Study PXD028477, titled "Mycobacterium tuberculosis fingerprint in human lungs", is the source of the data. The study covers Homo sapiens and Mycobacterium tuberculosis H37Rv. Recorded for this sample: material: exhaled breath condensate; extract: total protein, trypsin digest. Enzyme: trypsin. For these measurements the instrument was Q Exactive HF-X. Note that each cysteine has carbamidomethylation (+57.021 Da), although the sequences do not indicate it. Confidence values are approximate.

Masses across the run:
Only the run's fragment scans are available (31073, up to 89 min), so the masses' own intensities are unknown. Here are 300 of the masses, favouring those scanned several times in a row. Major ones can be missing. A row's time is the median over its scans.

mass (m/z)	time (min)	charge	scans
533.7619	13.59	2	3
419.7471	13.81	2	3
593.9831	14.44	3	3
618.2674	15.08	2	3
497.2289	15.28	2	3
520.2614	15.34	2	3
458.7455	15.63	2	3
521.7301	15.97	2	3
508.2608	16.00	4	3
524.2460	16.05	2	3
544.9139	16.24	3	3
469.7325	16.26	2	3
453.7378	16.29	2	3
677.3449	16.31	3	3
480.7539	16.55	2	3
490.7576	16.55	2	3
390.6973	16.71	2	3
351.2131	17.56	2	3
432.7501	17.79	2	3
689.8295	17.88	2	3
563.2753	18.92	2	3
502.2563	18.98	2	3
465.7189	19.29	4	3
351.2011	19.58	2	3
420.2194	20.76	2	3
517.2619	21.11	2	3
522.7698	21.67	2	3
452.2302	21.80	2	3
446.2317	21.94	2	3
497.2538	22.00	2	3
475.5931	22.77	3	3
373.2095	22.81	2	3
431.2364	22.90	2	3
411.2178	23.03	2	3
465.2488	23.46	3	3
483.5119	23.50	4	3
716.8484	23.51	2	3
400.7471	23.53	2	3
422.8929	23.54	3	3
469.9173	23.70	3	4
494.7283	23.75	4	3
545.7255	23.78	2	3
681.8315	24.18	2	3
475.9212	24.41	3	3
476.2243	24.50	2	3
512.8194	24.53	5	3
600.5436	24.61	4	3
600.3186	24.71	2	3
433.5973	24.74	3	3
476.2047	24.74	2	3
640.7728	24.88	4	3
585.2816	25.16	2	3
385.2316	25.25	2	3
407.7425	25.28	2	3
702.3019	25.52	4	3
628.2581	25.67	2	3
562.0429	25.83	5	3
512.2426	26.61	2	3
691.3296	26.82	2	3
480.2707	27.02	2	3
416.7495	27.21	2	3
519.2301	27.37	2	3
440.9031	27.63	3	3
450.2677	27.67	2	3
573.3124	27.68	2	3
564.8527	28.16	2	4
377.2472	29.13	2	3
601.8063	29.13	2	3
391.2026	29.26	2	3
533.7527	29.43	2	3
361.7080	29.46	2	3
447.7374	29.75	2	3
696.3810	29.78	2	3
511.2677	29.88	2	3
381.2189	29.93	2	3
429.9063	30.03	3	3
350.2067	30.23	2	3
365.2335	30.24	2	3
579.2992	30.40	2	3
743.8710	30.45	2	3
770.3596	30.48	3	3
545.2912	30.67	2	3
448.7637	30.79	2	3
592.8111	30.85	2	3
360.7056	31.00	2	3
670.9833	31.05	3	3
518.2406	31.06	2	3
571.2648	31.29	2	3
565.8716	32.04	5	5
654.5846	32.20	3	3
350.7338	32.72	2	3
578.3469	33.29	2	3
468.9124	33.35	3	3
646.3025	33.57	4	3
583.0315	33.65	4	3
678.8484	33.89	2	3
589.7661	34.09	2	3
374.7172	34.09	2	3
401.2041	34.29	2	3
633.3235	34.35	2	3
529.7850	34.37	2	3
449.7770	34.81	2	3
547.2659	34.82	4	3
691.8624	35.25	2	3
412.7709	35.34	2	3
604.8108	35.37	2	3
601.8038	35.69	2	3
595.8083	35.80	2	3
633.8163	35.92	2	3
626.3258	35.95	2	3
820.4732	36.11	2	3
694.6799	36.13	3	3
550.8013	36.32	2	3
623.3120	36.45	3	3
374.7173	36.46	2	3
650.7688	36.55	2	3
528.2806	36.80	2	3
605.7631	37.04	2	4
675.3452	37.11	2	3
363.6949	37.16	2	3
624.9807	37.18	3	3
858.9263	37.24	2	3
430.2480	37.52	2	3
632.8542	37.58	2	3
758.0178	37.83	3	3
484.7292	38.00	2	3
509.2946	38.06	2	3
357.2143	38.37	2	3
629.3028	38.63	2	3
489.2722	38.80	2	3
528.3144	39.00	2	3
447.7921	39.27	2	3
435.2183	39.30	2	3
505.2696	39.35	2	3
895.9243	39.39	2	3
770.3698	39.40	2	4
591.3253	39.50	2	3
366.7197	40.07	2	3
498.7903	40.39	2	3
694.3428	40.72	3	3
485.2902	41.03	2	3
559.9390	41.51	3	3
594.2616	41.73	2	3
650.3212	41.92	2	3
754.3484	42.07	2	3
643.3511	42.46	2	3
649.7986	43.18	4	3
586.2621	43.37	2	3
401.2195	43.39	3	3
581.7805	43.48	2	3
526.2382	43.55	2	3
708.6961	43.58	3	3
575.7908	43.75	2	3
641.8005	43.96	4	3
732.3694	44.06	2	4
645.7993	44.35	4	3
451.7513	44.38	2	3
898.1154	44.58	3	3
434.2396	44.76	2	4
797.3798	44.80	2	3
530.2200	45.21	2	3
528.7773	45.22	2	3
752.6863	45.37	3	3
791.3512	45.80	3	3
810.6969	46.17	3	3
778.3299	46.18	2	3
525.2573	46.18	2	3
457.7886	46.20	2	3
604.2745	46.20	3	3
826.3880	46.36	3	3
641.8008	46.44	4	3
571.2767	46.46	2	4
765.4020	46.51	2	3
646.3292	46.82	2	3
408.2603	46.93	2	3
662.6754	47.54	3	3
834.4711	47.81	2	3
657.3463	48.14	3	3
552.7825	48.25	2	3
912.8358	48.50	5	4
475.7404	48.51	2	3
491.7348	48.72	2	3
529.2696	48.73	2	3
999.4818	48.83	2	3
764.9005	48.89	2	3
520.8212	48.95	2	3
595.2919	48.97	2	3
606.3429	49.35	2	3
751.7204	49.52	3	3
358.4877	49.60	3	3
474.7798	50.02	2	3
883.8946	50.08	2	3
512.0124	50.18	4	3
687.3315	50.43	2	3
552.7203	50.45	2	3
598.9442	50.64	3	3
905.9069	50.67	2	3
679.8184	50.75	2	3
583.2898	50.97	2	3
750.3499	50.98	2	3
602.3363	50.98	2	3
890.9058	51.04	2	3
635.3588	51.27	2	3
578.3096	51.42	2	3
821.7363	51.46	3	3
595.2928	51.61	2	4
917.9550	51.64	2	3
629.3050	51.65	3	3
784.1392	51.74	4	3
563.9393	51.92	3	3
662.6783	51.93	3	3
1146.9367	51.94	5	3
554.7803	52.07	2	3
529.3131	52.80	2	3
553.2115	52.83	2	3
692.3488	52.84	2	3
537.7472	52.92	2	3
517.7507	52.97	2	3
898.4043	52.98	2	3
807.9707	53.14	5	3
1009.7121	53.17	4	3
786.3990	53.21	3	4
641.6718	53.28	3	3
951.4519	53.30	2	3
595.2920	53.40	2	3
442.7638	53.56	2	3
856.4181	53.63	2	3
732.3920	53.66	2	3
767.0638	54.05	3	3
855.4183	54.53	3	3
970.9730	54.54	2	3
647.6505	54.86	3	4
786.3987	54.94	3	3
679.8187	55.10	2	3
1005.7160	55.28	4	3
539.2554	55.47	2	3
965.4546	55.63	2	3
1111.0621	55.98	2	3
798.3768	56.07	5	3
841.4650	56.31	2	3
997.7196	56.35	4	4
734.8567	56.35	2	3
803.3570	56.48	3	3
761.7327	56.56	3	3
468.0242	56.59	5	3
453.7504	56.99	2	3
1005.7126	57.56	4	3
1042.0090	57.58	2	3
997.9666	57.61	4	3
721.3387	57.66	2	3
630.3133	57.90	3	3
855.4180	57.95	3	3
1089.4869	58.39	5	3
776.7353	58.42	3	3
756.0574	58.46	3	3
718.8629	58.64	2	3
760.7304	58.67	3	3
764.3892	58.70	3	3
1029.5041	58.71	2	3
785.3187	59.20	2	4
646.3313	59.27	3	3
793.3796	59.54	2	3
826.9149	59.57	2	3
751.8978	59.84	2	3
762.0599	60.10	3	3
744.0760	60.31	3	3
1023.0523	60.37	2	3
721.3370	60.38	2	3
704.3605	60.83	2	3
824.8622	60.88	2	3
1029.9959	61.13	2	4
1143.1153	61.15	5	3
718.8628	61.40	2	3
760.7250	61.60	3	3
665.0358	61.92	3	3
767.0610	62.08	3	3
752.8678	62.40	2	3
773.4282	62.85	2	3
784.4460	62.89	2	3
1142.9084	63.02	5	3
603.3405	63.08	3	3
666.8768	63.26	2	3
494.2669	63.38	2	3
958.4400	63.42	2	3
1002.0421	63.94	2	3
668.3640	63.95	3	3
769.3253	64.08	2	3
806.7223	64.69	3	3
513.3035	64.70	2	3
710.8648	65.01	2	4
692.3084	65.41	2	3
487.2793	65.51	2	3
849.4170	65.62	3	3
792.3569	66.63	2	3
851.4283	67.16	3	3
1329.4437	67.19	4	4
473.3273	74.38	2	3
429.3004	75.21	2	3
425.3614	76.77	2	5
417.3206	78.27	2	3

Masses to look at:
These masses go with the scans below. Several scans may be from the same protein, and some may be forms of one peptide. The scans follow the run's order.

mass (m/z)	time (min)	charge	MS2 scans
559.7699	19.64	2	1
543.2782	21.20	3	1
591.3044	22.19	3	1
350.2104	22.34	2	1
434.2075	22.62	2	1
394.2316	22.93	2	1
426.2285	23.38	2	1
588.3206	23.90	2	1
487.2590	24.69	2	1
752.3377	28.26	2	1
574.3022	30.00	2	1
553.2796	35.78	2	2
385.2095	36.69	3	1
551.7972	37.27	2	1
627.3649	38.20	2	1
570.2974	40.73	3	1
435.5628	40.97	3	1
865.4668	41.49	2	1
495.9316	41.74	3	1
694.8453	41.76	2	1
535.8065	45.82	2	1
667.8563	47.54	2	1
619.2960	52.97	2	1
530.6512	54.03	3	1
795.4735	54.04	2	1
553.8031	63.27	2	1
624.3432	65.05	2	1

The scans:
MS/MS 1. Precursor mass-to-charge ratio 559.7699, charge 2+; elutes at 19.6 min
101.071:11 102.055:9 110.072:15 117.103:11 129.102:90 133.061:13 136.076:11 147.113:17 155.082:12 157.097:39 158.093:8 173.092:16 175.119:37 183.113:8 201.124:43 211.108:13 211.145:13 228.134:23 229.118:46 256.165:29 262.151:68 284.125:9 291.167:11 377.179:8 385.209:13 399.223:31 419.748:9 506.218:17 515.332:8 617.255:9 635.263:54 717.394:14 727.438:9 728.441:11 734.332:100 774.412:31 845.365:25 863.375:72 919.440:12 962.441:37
Top candidate: GVVEVEEDSR (99%)
Protein: DNA gyrase subunit A (gyrA, P9WG47, Mycobacterium tuberculosis)
Peak annotations: imm(E) 102.055, a2+ 129.102, b2+ 157.097, y1-NH3+ 158.093, y1+ 175.119, internal VE-CO 201.124, internal VE-H2O 211.108, internal VE 229.118, b3+ 256.165, y2+ 262.151, y3+ 377.179, b4+ 385.209, y4+ 506.218, y5-H2O+ 617.255, y5+ 635.263, y6+ 734.332, y7-H2O+ 845.365, y7+ 863.375, y8+ 962.441

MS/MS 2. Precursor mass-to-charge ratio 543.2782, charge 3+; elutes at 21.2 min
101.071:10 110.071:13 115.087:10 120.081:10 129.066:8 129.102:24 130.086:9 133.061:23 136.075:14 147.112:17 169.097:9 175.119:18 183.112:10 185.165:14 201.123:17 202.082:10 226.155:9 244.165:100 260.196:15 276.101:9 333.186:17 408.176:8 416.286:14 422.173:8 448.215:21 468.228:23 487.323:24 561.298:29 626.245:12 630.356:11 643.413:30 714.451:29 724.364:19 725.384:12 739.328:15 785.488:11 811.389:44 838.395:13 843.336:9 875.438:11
Top candidate: SNM(ox)GHTQAAAGVAGVIK (99%)
Protein: Mycoketide-CoA synthase (pks12, I6XD69, Mycobacterium tuberculosis) (or a close relative)
Peak annotations: imm(Q) 101.071, imm(H) 110.071, y1-H2O+ 129.102, y1-NH3+ 130.086, y1+ 147.112, b2+ 202.082, y5++ 244.165, y2+ 260.196, y4+ 416.286, b8++ 422.173, y5+ 487.323, y7+ 643.413, y8+ 714.451, y9+ 785.488, b8+ 843.336
Apparently also in the isolation window: GAM(ox)SYLDASR (2+, m/z 543.75): b2+ 129.066, y1+ 175.119, b3+ 276.101, y3+ 333.186, y4+ 448.215, y5+ 561.298, y6+ 724.364, y7+ 811.389

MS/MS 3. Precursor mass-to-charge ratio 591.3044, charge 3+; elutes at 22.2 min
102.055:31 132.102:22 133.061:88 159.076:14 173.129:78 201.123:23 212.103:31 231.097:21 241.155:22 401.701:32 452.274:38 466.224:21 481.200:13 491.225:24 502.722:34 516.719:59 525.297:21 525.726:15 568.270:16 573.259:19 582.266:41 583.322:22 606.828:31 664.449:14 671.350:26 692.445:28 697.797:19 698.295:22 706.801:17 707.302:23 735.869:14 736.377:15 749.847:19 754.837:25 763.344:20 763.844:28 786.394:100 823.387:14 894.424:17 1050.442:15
Top candidate: TVTEEYPERPGPVAAR (90%)
Protein: NADH-quinone oxidoreductase subunit I (nuoI, P9WJG9, Mycobacterium tuberculosis)
Peak annotations: imm(E) 102.055, a2+ 173.129, b2+ 201.123, y10++ 525.297, y11++ 606.828, y12++ 671.350, y13++ 735.869, y13++ 13C 736.377, y14++ 786.394

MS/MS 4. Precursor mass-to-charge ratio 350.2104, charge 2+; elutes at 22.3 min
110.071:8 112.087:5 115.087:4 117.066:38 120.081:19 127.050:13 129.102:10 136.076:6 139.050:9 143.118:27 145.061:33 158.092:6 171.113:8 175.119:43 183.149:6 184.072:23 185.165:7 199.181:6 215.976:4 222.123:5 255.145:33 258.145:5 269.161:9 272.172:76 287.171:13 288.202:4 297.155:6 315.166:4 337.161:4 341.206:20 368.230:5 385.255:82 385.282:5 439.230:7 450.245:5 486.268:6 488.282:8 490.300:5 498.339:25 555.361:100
Top candidate: GSGLLPR (99%)
Protein: Probable oxidoreductase (lpdB, I6Y4U4, Mycobacterium tuberculosis)
Peak annotations: imm(R-NH3) 112.087, a2+ 117.066, b2-H2O+ 127.050, internal GL-CO 143.118, b2+ 145.061, y1-NH3+ 158.092, internal GL 171.113, y1+ 175.119, b3-H2O+ 184.072, y2-NH3+ 255.145, internal SGL 258.145, y2+ 272.172, a4+ 287.171, b4-H2O+ 297.155, b4+ 315.166, prec-H2O++ 341.206, y3-NH3+ 368.230, y3+ 385.255, y4+ 498.339, y5+ 555.361

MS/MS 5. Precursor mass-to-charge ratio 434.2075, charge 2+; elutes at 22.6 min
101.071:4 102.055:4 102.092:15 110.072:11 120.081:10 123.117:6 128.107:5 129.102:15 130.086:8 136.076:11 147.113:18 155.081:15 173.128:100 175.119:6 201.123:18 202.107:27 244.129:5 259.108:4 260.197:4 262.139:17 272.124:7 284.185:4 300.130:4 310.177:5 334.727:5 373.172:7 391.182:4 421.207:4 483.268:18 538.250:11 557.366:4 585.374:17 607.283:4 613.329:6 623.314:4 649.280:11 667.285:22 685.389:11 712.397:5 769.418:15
Top candidate: SLEFEDK (99%)
Protein: Mycoketide-CoA synthase (pks12, I6XD69, Mycobacterium tuberculosis)
Peak annotations: imm(E) 102.055, imm(F) 120.081, y1-H2O+ 129.102, y1-NH3+ 130.086, y1+ 147.113, a2+ 173.128, b2+ 201.123, y2-H2O+ 244.129, y2+ 262.139, y3-H2O+ 373.172, y3+ 391.182, y4+ 538.250, y5-H2O+ 649.280

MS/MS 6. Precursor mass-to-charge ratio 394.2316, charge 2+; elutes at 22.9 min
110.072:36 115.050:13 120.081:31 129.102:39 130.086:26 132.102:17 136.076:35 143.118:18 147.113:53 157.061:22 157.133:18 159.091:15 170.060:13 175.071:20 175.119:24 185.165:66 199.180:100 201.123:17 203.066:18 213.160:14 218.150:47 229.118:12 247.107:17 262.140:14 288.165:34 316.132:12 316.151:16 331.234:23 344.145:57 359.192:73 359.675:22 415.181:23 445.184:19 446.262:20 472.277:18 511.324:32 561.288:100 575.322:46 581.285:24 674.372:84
Top candidate: IIDDLAK (99%)
Protein: DNA gyrase subunit A (gyrA, P9WG47, Mycobacterium tuberculosis)
Peak annotations: y1-H2O+ 129.102, y1-NH3+ 130.086, y1+ 147.113, a2+ 199.180, y2-NH3+ 201.123, y2+ 218.150, y3+ 331.234, internal IDD 344.145, internal DDLA 415.181, y4+ 446.262, y5+ 561.288, y6+ 674.372

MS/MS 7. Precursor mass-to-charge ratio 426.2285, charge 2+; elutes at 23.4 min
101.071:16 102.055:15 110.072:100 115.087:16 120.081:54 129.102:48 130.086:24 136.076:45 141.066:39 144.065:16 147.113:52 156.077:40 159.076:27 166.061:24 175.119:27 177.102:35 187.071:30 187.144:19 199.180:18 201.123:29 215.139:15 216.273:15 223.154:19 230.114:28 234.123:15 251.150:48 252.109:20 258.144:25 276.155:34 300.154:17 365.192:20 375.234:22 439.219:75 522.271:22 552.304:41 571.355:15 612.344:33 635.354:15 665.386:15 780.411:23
Top candidate: ADLIYEK (98%)
Protein: NADH-quinone oxidoreductase subunit I (nuoI, P9WJG9, Mycobacterium tuberculosis)
Peak annotations: imm(E) 102.055, y1-H2O+ 129.102, y1-NH3+ 130.086, imm(Y) 136.076, y1+ 147.113, a2+ 159.076, b2+ 187.071, y2-H2O+ 258.144, y2+ 276.155, b3+ 300.154, y3+ 439.219, y4+ 552.304, y5+ 665.386, y6+ 780.411

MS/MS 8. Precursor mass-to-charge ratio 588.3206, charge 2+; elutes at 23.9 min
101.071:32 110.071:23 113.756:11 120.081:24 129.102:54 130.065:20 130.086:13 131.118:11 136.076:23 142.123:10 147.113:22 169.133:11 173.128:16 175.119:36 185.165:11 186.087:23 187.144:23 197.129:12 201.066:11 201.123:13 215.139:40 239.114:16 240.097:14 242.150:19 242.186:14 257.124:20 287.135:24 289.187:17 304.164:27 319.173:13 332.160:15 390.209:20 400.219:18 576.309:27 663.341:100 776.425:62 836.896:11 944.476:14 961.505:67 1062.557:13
Top candidate: LTGQLSSVASGR (99%)
Protein: Mycoketide-CoA synthase (pks12, I6XD69, Mycobacterium tuberculosis)
Peak annotations: imm(Q) 101.071, internal LS-CO 173.128, y1+ 175.119, internal GQ 186.087, a2+ 187.144, b2-H2O+ 197.129, internal LS 201.123, b2+ 215.139, internal QL 242.150, internal TGQ 287.135, y3+ 319.173, y4+ 390.209, b4+ 400.219, y6+ 576.309, y7+ 663.341, y8+ 776.425, y10-NH3+ 944.476, y10+ 961.505, y11+ 1062.557

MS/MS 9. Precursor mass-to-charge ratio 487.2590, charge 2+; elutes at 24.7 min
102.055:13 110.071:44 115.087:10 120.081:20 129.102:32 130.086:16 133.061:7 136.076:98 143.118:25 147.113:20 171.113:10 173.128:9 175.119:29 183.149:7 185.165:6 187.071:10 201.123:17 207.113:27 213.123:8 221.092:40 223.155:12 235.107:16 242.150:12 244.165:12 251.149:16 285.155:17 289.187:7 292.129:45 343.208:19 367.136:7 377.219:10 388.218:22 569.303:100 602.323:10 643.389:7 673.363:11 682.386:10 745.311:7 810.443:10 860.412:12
Top candidate: YGALPEPAR (99%)
Protein: Transcription-repair-coupling factor (mfd, P9WMQ5, Mycobacterium tuberculosis)
Peak annotations: imm(E) 102.055, imm(Y) 136.076, y1+ 175.119, b2+ 221.092, internal GAL 242.150, y5++ 285.155, b3+ 292.129, y3+ 343.208, y7++ 377.219, y5+ 569.303, y6+ 682.386, y8+ 810.443

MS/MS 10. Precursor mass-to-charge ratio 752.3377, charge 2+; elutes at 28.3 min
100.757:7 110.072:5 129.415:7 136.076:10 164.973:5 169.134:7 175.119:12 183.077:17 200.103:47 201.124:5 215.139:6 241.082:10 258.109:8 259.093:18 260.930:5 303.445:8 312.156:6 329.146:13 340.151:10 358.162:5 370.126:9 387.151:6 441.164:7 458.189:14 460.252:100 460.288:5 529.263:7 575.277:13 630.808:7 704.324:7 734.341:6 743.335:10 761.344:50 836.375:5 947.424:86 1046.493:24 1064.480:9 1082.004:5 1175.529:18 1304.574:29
Top candidate: AQEEVWGEDPSTR (99%)
Protein: Flavin-dependent monooxygenase, oxygenase subunit HsaA (hsaA, P9WJA1, Mycobacterium tuberculosis)
Peak annotations: y1+ 175.119, b2-NH3+ 183.077, b2+ 200.103, internal EE-H2O 241.082, internal QE 258.109, internal EE 259.093, b3+ 329.146, internal EEV-H2O 340.151, internal EEV 358.162, internal QEE 387.151, b4-NH3+ 441.164, b4+ 458.189, y4+ 460.252, y5+ 575.277, y6+ 704.324, b6+ 743.335, y7+ 761.344, y8+ 947.424, y9+ 1046.493, y10+ 1175.529, y11+ 1304.574

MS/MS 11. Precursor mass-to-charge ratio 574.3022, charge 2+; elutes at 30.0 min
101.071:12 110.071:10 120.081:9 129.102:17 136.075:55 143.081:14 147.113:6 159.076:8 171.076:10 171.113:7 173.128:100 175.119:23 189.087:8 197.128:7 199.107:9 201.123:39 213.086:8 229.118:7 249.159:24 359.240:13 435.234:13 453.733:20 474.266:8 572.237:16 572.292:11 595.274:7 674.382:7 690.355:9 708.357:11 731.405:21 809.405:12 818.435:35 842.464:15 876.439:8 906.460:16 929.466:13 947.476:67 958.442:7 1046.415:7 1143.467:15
Top candidate: TVESGSLDALR (99%)
Protein: Multidrug efflux system ATP-binding protein Rv1218c (Rv1218c, O86311, Mycobacterium tuberculosis)
Peak annotations: a2+ 173.128, y1+ 175.119, b2+ 201.123, internal VE 229.118, y3+ 359.240, y4+ 474.266, y6+ 674.382, y7+ 731.405, y8+ 818.435, y9-H2O+ 929.466, y9+ 947.476

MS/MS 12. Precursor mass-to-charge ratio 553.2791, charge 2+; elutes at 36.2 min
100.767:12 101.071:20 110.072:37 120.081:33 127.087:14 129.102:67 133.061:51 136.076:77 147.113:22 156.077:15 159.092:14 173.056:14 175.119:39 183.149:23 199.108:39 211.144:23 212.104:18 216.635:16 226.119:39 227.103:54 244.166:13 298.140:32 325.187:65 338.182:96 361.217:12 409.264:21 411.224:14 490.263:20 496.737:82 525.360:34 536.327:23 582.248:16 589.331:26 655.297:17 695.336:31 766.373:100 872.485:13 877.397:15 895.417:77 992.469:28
Top candidate: LPEALEDYR (99%)
Protein: 2,4-diaminopentanoate dehydrogenase C-terminal domain-containing protein (Rv0926c, I6WZS8, Mycobacterium tuberculosis)
Peak annotations: imm(Y) 136.076, y1+ 175.119, a2+ 183.149, internal PE-CO 199.108, b2+ 211.144, internal PE 227.103, internal PEA 298.140, y2+ 338.182, b4+ 411.224, y8++ 496.737, y4+ 582.248, internal PEALED 655.297, y5+ 695.336, y6+ 766.373, y7-H2O+ 877.397, y7+ 895.417, y8+ 992.469

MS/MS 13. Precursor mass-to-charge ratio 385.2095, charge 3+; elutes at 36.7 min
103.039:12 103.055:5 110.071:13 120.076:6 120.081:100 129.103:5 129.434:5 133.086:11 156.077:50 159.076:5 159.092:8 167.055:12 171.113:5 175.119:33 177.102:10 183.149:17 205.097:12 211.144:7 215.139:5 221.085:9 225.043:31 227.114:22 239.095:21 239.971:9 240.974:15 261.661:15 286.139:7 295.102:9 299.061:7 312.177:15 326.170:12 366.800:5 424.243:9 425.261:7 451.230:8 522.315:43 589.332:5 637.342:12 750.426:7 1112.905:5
Top candidate: FGTPLDPLHR via the M+1 peak (99%)
Protein: Possible electron transfer protein FdxB (fdxB, P71846, Mycobacterium tuberculosis)
Peak annotations: imm(H) 110.071, imm(F) 120.081, internal GT 159.076, y1+ 175.119, a2+ 177.102, internal PL-CO 183.149, b2+ 205.097, internal PL 211.144, y4++ 261.661, y2+ 312.177, internal PLD 326.170, y7++ 424.243, y3+ 425.261, y4+ 522.315, y5+ 637.342, y6+ 750.426

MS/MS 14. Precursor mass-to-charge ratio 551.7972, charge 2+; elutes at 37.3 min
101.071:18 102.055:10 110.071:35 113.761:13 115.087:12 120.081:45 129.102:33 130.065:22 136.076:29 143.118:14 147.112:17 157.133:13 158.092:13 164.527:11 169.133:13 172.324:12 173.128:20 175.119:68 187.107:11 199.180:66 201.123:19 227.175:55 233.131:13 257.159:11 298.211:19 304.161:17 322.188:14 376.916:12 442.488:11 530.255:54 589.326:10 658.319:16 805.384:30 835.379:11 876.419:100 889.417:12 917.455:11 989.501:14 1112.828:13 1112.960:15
Top candidate: LLAFQPEER (99%)
Protein: DNA gyrase subunit A (gyrA, P9WG47, Mycobacterium tuberculosis)
Peak annotations: imm(Q) 101.071, imm(E) 102.055, imm(F) 120.081, y1-NH3+ 158.092, y1+ 175.119, a2+ 199.180, b2+ 227.175, b3+ 298.211, y2+ 304.161, y4+ 530.255, y5+ 658.319, y6+ 805.384, y7+ 876.419, y8+ 989.501

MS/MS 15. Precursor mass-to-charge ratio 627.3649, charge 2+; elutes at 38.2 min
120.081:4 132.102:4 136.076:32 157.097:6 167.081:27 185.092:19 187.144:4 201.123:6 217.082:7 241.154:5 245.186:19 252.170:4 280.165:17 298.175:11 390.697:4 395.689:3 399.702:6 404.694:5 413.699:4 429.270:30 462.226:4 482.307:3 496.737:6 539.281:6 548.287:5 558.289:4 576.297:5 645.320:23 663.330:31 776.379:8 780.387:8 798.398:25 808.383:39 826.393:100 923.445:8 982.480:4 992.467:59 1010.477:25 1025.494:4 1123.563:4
Top candidate: ATTATVQVPIPR (60%)
Protein: Transcription-repair-coupling factor (mfd, P9WMQ5, Mycobacterium tuberculosis), if the peptide is right
Peak annotations: y4+ 482.307

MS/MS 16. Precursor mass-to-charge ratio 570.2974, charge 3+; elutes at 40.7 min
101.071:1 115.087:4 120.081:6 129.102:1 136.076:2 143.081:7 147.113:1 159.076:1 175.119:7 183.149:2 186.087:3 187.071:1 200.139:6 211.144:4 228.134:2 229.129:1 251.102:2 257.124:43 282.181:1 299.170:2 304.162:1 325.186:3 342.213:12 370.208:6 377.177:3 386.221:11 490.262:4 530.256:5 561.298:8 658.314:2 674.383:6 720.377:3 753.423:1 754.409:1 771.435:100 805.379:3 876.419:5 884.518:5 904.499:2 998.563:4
Compared with scan 14, the neutral mass is about 606.29 Da heavier. Recurring here: that scan's y1+, y2+, y4+, y5+, y6+ and y7+. Shifted by that mass: that scan's b3+ to 904.499 (b9+ here).
Top candidate: GQHVANLLAFQPEER (90%)
Protein: DNA gyrase subunit A (gyrA, P9WG47, Mycobacterium tuberculosis)
Peak annotations: imm(Q) 101.071, imm(F) 120.081, y1+ 175.119, b2+ 186.087, y2+ 304.162, y4+ 530.256, y5+ 658.314, b7+ 720.377, y6+ 805.379, y7+ 876.419, b9+ 904.499
Apparently also in the isolation window: AANLPIALSDR (2+, m/z 570.83): b2+ 143.081, b3+ 257.124, b4+ 370.208, y3+ 377.177, y4+ 490.262, y5+ 561.298, y6+ 674.383, y7+ 771.435, y8+ 884.518, y9+ 998.563

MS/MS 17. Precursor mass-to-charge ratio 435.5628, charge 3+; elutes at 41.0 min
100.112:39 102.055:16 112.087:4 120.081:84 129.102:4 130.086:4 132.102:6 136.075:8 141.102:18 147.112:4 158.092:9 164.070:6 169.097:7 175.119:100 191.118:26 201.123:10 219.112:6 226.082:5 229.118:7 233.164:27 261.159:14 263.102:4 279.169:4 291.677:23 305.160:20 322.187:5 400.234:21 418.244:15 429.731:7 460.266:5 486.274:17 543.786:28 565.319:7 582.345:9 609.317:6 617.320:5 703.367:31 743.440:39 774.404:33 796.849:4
Top candidate: AFDLFEPGRPR (99%)
Protein: Mycoketide-CoA synthase (pks12, I6XD69, Mycobacterium tuberculosis)
Peak annotations: imm(E) 102.055, imm(R-NH3) 112.087, imm(F) 120.081, y1-NH3+ 158.092, y1+ 175.119, a2+ 191.118, internal DL-CO 201.123, b2+ 219.112, internal DL 229.118, internal LF-CO 233.164, internal LF 261.159, internal FD 263.102, y5++ 291.677, y7++ 429.731, y8++ 486.274, y9++ 543.786, y5-NH3+ 565.319, y5+ 582.345, y10++ 617.320

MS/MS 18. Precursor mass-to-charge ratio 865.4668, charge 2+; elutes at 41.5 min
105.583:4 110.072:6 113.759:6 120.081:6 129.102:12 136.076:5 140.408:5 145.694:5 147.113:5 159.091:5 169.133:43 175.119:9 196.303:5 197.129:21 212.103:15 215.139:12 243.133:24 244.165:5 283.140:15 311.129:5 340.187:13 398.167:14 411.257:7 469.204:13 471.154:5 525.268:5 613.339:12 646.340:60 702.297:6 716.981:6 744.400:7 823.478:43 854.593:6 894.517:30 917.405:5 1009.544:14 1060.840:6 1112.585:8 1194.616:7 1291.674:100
Top candidate: LEPVPNADAPLGPGQVR (99%)
Protein: Mycoketide-CoA synthase (pks12, I6XD69, Mycobacterium tuberculosis)
Peak annotations: internal PV-CO 169.133, y1+ 175.119, internal PV 197.129, internal PN 212.103, a2+ 215.139, b2+ 243.133, internal PNA 283.140, b3+ 340.187, internal PNAD 398.167, internal PNADA 469.204, y6+ 613.339, y13++ 646.340, y15++ 744.400, y8+ 823.478, y9+ 894.517, y10+ 1009.544, y12+ 1194.616, y13+ 1291.674

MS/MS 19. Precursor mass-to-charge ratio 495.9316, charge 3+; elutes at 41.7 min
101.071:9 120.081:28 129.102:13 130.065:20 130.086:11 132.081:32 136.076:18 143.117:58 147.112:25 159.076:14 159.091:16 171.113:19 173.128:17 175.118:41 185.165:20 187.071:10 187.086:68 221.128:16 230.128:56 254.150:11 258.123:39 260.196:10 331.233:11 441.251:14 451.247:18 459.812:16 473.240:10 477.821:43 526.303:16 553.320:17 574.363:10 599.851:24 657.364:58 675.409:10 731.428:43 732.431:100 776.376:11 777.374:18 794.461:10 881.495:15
Top candidate: ADTFGLSQLHQLR (99%)
Protein: Transcription-repair-coupling factor (mfd, P9WMQ5, Mycobacterium tuberculosis)
Peak annotations: imm(Q) 101.071, imm(F) 120.081, a2+ 159.076, y1+ 175.118, b2+ 187.071, y7++ 441.251, y9++ 526.303, y4+ 553.320, y6+ 794.461, y7+ 881.495

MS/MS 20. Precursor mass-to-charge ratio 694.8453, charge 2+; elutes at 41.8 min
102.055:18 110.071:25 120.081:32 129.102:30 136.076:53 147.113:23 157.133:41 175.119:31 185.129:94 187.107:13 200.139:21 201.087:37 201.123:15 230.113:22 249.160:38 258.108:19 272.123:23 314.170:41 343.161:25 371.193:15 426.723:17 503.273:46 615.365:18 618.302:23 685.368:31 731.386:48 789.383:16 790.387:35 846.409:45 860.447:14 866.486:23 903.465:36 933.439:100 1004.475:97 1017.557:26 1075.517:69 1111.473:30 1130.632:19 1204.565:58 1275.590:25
Top candidate: IAEAASDIDAAWR (99%)
Protein: Flavin-dependent monooxygenase, oxygenase subunit HsaA (hsaA, P9WJA1, Mycobacterium tuberculosis)
Peak annotations: imm(E) 102.055, a2+ 157.133, y1+ 175.119, b2+ 185.129, internal AE 201.087, internal AAS 230.113, internal DAA 258.108, internal AEA 272.123, b3+ 314.170, internal AEAA 343.161, internal IDAA 371.193, y4+ 503.273, y5+ 618.302, y6+ 731.386, y7+ 846.409, y8+ 933.439, y9+ 1004.475, y10+ 1075.517, y11+ 1204.565, y12+ 1275.590

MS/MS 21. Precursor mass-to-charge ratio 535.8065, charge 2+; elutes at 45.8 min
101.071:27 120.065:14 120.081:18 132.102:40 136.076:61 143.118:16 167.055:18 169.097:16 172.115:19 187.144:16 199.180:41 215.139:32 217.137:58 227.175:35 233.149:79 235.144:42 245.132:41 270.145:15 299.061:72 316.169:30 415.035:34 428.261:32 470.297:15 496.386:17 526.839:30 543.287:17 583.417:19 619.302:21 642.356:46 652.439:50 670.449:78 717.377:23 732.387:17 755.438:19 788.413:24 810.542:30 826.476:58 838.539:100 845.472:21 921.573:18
Top candidate: MLAIVDGVPR (99%)
Protein: DNA gyrase subunit A (gyrA, P9WG47, Mycobacterium tuberculosis)
Peak annotations: a2+ 217.137, b2+ 245.132, b3+ 316.169, y4+ 428.261, y5+ 543.287, y6+ 642.356, y7+ 755.438, y8+ 826.476

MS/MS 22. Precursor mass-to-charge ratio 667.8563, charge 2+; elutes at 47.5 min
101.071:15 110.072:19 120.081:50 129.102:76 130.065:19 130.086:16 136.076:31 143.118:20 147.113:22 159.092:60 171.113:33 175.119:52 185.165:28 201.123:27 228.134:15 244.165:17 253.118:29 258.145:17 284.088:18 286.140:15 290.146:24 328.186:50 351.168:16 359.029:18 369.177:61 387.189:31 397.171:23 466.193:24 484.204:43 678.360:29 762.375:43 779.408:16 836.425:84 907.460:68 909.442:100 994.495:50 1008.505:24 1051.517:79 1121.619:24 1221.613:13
Top candidate: LGLGSAGTFENLR (99%)
Protein: Mycoketide-CoA synthase (pks12, I6XD69, Mycobacterium tuberculosis)
Peak annotations: imm(F) 120.081, a2+ 143.118, b2+ 171.113, y1+ 175.119, internal GLG 228.134, internal LGS 258.145, y5+ 678.360, y6-NH3+ 762.375, y6+ 779.408, y7+ 836.425, y8+ 907.460, y9+ 994.495, y10+ 1051.517, y12+ 1221.613

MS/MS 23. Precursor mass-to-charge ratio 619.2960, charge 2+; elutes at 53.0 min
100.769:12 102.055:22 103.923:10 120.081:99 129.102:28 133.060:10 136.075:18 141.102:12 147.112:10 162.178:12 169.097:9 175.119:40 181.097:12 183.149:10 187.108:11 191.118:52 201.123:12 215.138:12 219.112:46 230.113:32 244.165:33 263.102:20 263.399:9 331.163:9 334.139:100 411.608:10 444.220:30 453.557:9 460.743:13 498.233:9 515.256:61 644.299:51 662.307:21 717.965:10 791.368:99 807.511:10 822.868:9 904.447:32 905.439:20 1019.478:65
Top candidate: AFDLFEAGPDR (99%)
Protein: a variant or close relative of Mycoketide-CoA synthase (pks12, I6XD69, Mycobacterium tuberculosis)
Peak annotations: imm(E) 102.055, imm(F) 120.081, y1+ 175.119, a2+ 191.118, b2+ 219.112, internal FD 263.102, b3+ 334.139, y4+ 444.220, y5-NH3+ 498.233, y5+ 515.256, y6+ 644.299, y7+ 791.368, y8+ 904.447, y9+ 1019.478

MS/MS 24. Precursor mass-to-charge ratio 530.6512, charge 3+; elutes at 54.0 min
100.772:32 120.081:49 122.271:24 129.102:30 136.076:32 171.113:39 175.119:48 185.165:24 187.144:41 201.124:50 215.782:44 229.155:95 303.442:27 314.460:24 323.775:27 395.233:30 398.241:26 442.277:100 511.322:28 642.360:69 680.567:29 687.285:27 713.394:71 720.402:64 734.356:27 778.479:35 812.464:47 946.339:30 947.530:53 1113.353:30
Top candidate: IVNAIPAVVAAEPGIR (90%)
Protein: 2,4-diaminopentanoate dehydrogenase C-terminal domain-containing protein (Rv0926c, I6WZS8, Mycobacterium tuberculosis)
Peak annotations: y1+ 175.119, a2+ 185.165, b4+ 398.241, y4+ 442.277, b5+ 511.322, y6+ 642.360, y7+ 713.394, b8+ 778.479, y8+ 812.464

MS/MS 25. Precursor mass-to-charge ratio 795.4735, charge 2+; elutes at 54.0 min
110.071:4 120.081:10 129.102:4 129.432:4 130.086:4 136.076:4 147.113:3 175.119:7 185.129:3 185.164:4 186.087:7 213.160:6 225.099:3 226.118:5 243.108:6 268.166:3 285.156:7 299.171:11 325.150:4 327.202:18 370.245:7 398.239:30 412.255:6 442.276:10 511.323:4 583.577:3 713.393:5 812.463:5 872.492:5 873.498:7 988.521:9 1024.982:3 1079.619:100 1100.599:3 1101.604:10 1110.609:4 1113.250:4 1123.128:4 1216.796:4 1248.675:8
Same neutral mass as scan 24, at another charge and at about the same time. The peaks in common include scan 24's b4+, b5+, y1+, y4+, y7+ and y8+.
Top candidate: IVNAIPAVVAAEPGIR (99%)
Protein: 2,4-diaminopentanoate dehydrogenase C-terminal domain-containing protein (Rv0926c, I6WZS8, Mycobacterium tuberculosis)
Peak annotations: y1+ 175.119, internal AI 185.129, a2+ 185.164, internal NA 186.087, b2+ 213.160, internal PAV 268.166, internal VNA 285.156, internal NAI 299.171, b3+ 327.202, a4+ 370.245, b4+ 398.239, y4+ 442.276, b5+ 511.323, y7+ 713.393, y8+ 812.463, y11+ 1079.619

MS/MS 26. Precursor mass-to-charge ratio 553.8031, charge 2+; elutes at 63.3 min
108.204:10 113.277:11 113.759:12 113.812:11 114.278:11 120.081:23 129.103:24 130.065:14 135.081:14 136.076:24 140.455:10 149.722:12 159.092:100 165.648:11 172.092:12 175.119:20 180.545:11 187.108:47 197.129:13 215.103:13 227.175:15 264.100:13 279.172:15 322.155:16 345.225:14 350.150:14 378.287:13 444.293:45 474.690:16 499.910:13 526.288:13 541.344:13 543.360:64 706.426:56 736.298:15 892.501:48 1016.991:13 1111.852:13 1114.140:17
Top candidate: DVWYVVGLR (99%)
Protein: Flavin-dependent monooxygenase, oxygenase subunit HsaA (hsaA, P9WJA1, Mycobacterium tuberculosis)
Peak annotations: imm(Y) 136.076, imm(W) 159.092, y1+ 175.119, a2+ 187.108, b2+ 215.103, internal WY-CO 322.155, y3+ 345.225, internal WY 350.150, y4+ 444.293, y5+ 543.360, y6+ 706.426, y7+ 892.501

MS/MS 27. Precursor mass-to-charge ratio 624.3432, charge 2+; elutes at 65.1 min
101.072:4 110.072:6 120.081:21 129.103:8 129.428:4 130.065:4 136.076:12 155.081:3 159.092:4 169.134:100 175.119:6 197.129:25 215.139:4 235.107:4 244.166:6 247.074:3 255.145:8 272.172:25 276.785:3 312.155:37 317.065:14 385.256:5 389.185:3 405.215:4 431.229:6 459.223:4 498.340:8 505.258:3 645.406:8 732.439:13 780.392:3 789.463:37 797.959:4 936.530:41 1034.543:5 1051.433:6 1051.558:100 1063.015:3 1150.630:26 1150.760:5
Top candidate: PVDFGSFLIPR (99%)
Protein: Flavin-dependent monooxygenase, oxygenase subunit HsaA (hsaA, P9WJA1, Mycobacterium tuberculosis)
Peak annotations: imm(F) 120.081, a2+ 169.134, y1+ 175.119, b2+ 197.129, internal SF 235.107, y2-NH3+ 255.145, y2+ 272.172, b3+ 312.155, y3+ 385.256, internal GSFL 405.215, a4+ 431.229, b4+ 459.223, y4+ 498.340, y5+ 645.406, y6+ 732.439, y7+ 789.463, y8+ 936.530, y9+ 1051.558, y10+ 1150.630

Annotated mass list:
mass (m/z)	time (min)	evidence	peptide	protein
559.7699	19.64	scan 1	GVVEVEEDSR	gyrA
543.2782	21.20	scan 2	SNM(ox)GHTQAAAGVAGVIK	pks12 (or a close relative)
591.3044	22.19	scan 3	TVTEEYPERPGPVAAR	nuoI
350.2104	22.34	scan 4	GSGLLPR	lpdB
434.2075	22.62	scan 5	SLEFEDK	pks12
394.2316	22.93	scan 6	IIDDLAK	gyrA
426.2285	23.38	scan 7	ADLIYEK	nuoI
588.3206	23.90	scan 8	LTGQLSSVASGR	pks12
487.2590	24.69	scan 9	YGALPEPAR	mfd
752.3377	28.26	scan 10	AQEEVWGEDPSTR	hsaA
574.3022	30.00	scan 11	TVESGSLDALR	Rv1218c
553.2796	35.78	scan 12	LPEALEDYR	2,4-diaminopentanoate dehydrogenase C-terminal domain-containing protein (I6WZS8)
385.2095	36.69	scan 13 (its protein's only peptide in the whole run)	FGTPLDPLHR via the M+1 peak	fdxB (rests on one peptide)
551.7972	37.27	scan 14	LLAFQPEER	gyrA
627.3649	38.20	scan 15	ATTATVQVPIPR (uncertain)	mfd, if the peptide is right
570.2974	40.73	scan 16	GQHVANLLAFQPEER	gyrA
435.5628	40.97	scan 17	AFDLFEPGRPR	pks12
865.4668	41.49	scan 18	LEPVPNADAPLGPGQVR	pks12
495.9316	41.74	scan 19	ADTFGLSQLHQLR	mfd
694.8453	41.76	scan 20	IAEAASDIDAAWR	hsaA
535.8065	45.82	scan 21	MLAIVDGVPR	gyrA
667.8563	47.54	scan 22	LGLGSAGTFENLR	pks12
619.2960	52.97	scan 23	AFDLFEAGPDR	a variant or close relative of pks12
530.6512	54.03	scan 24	IVNAIPAVVAAEPGIR	2,4-diaminopentanoate dehydrogenase C-terminal domain-containing protein (I6WZS8)
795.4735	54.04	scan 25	IVNAIPAVVAAEPGIR	2,4-diaminopentanoate dehydrogenase C-terminal domain-containing protein (I6WZS8)
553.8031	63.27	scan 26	DVWYVVGLR	hsaA
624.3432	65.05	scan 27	PVDFGSFLIPR	hsaA

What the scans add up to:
- Scans 1, 6, 14, 16 and 21: 5 peptides of DNA gyrase subunit A (gyrA, P9WG47, Mycobacterium tuberculosis). These scans cover residues 255-264, 345-354, 451-457 and 593-607 of its 838 residues.
- Scans 2, 5, 8, 17, 18, 22 and 23: 7 peptides of Mycoketide-CoA synthase (pks12, I6XD69, Mycobacterium tuberculosis) or of its close relatives.
- Scans 3 and 7: 2 peptides of NADH-quinone oxidoreductase subunit I (nuoI, P9WJG9, Mycobacterium tuberculosis). These scans cover residues 49-64 and 155-161 of its 211 residues.
- Scans 9 and 19: 2 peptides of Transcription-repair-coupling factor (mfd, P9WMQ5, Mycobacterium tuberculosis). These scans cover residues 936-948 and 1104-1112 of its 1234 residues. Scan 15 may belong here too.
- Scans 10, 20, 26 and 27: 4 peptides of Flavin-dependent monooxygenase, oxygenase subunit HsaA (hsaA, P9WJA1, Mycobacterium tuberculosis). These scans cover residues 103-115, 163-173, 180-188 and 283-295 of its 394 residues.
- Scans 12, 24 and 25: 2 peptides of 2,4-diaminopentanoate dehydrogenase C-terminal domain-containing protein (Rv0926c, I6WZS8, Mycobacterium tuberculosis). These scans cover residues 83-91 and 326-341 of its 358 residues.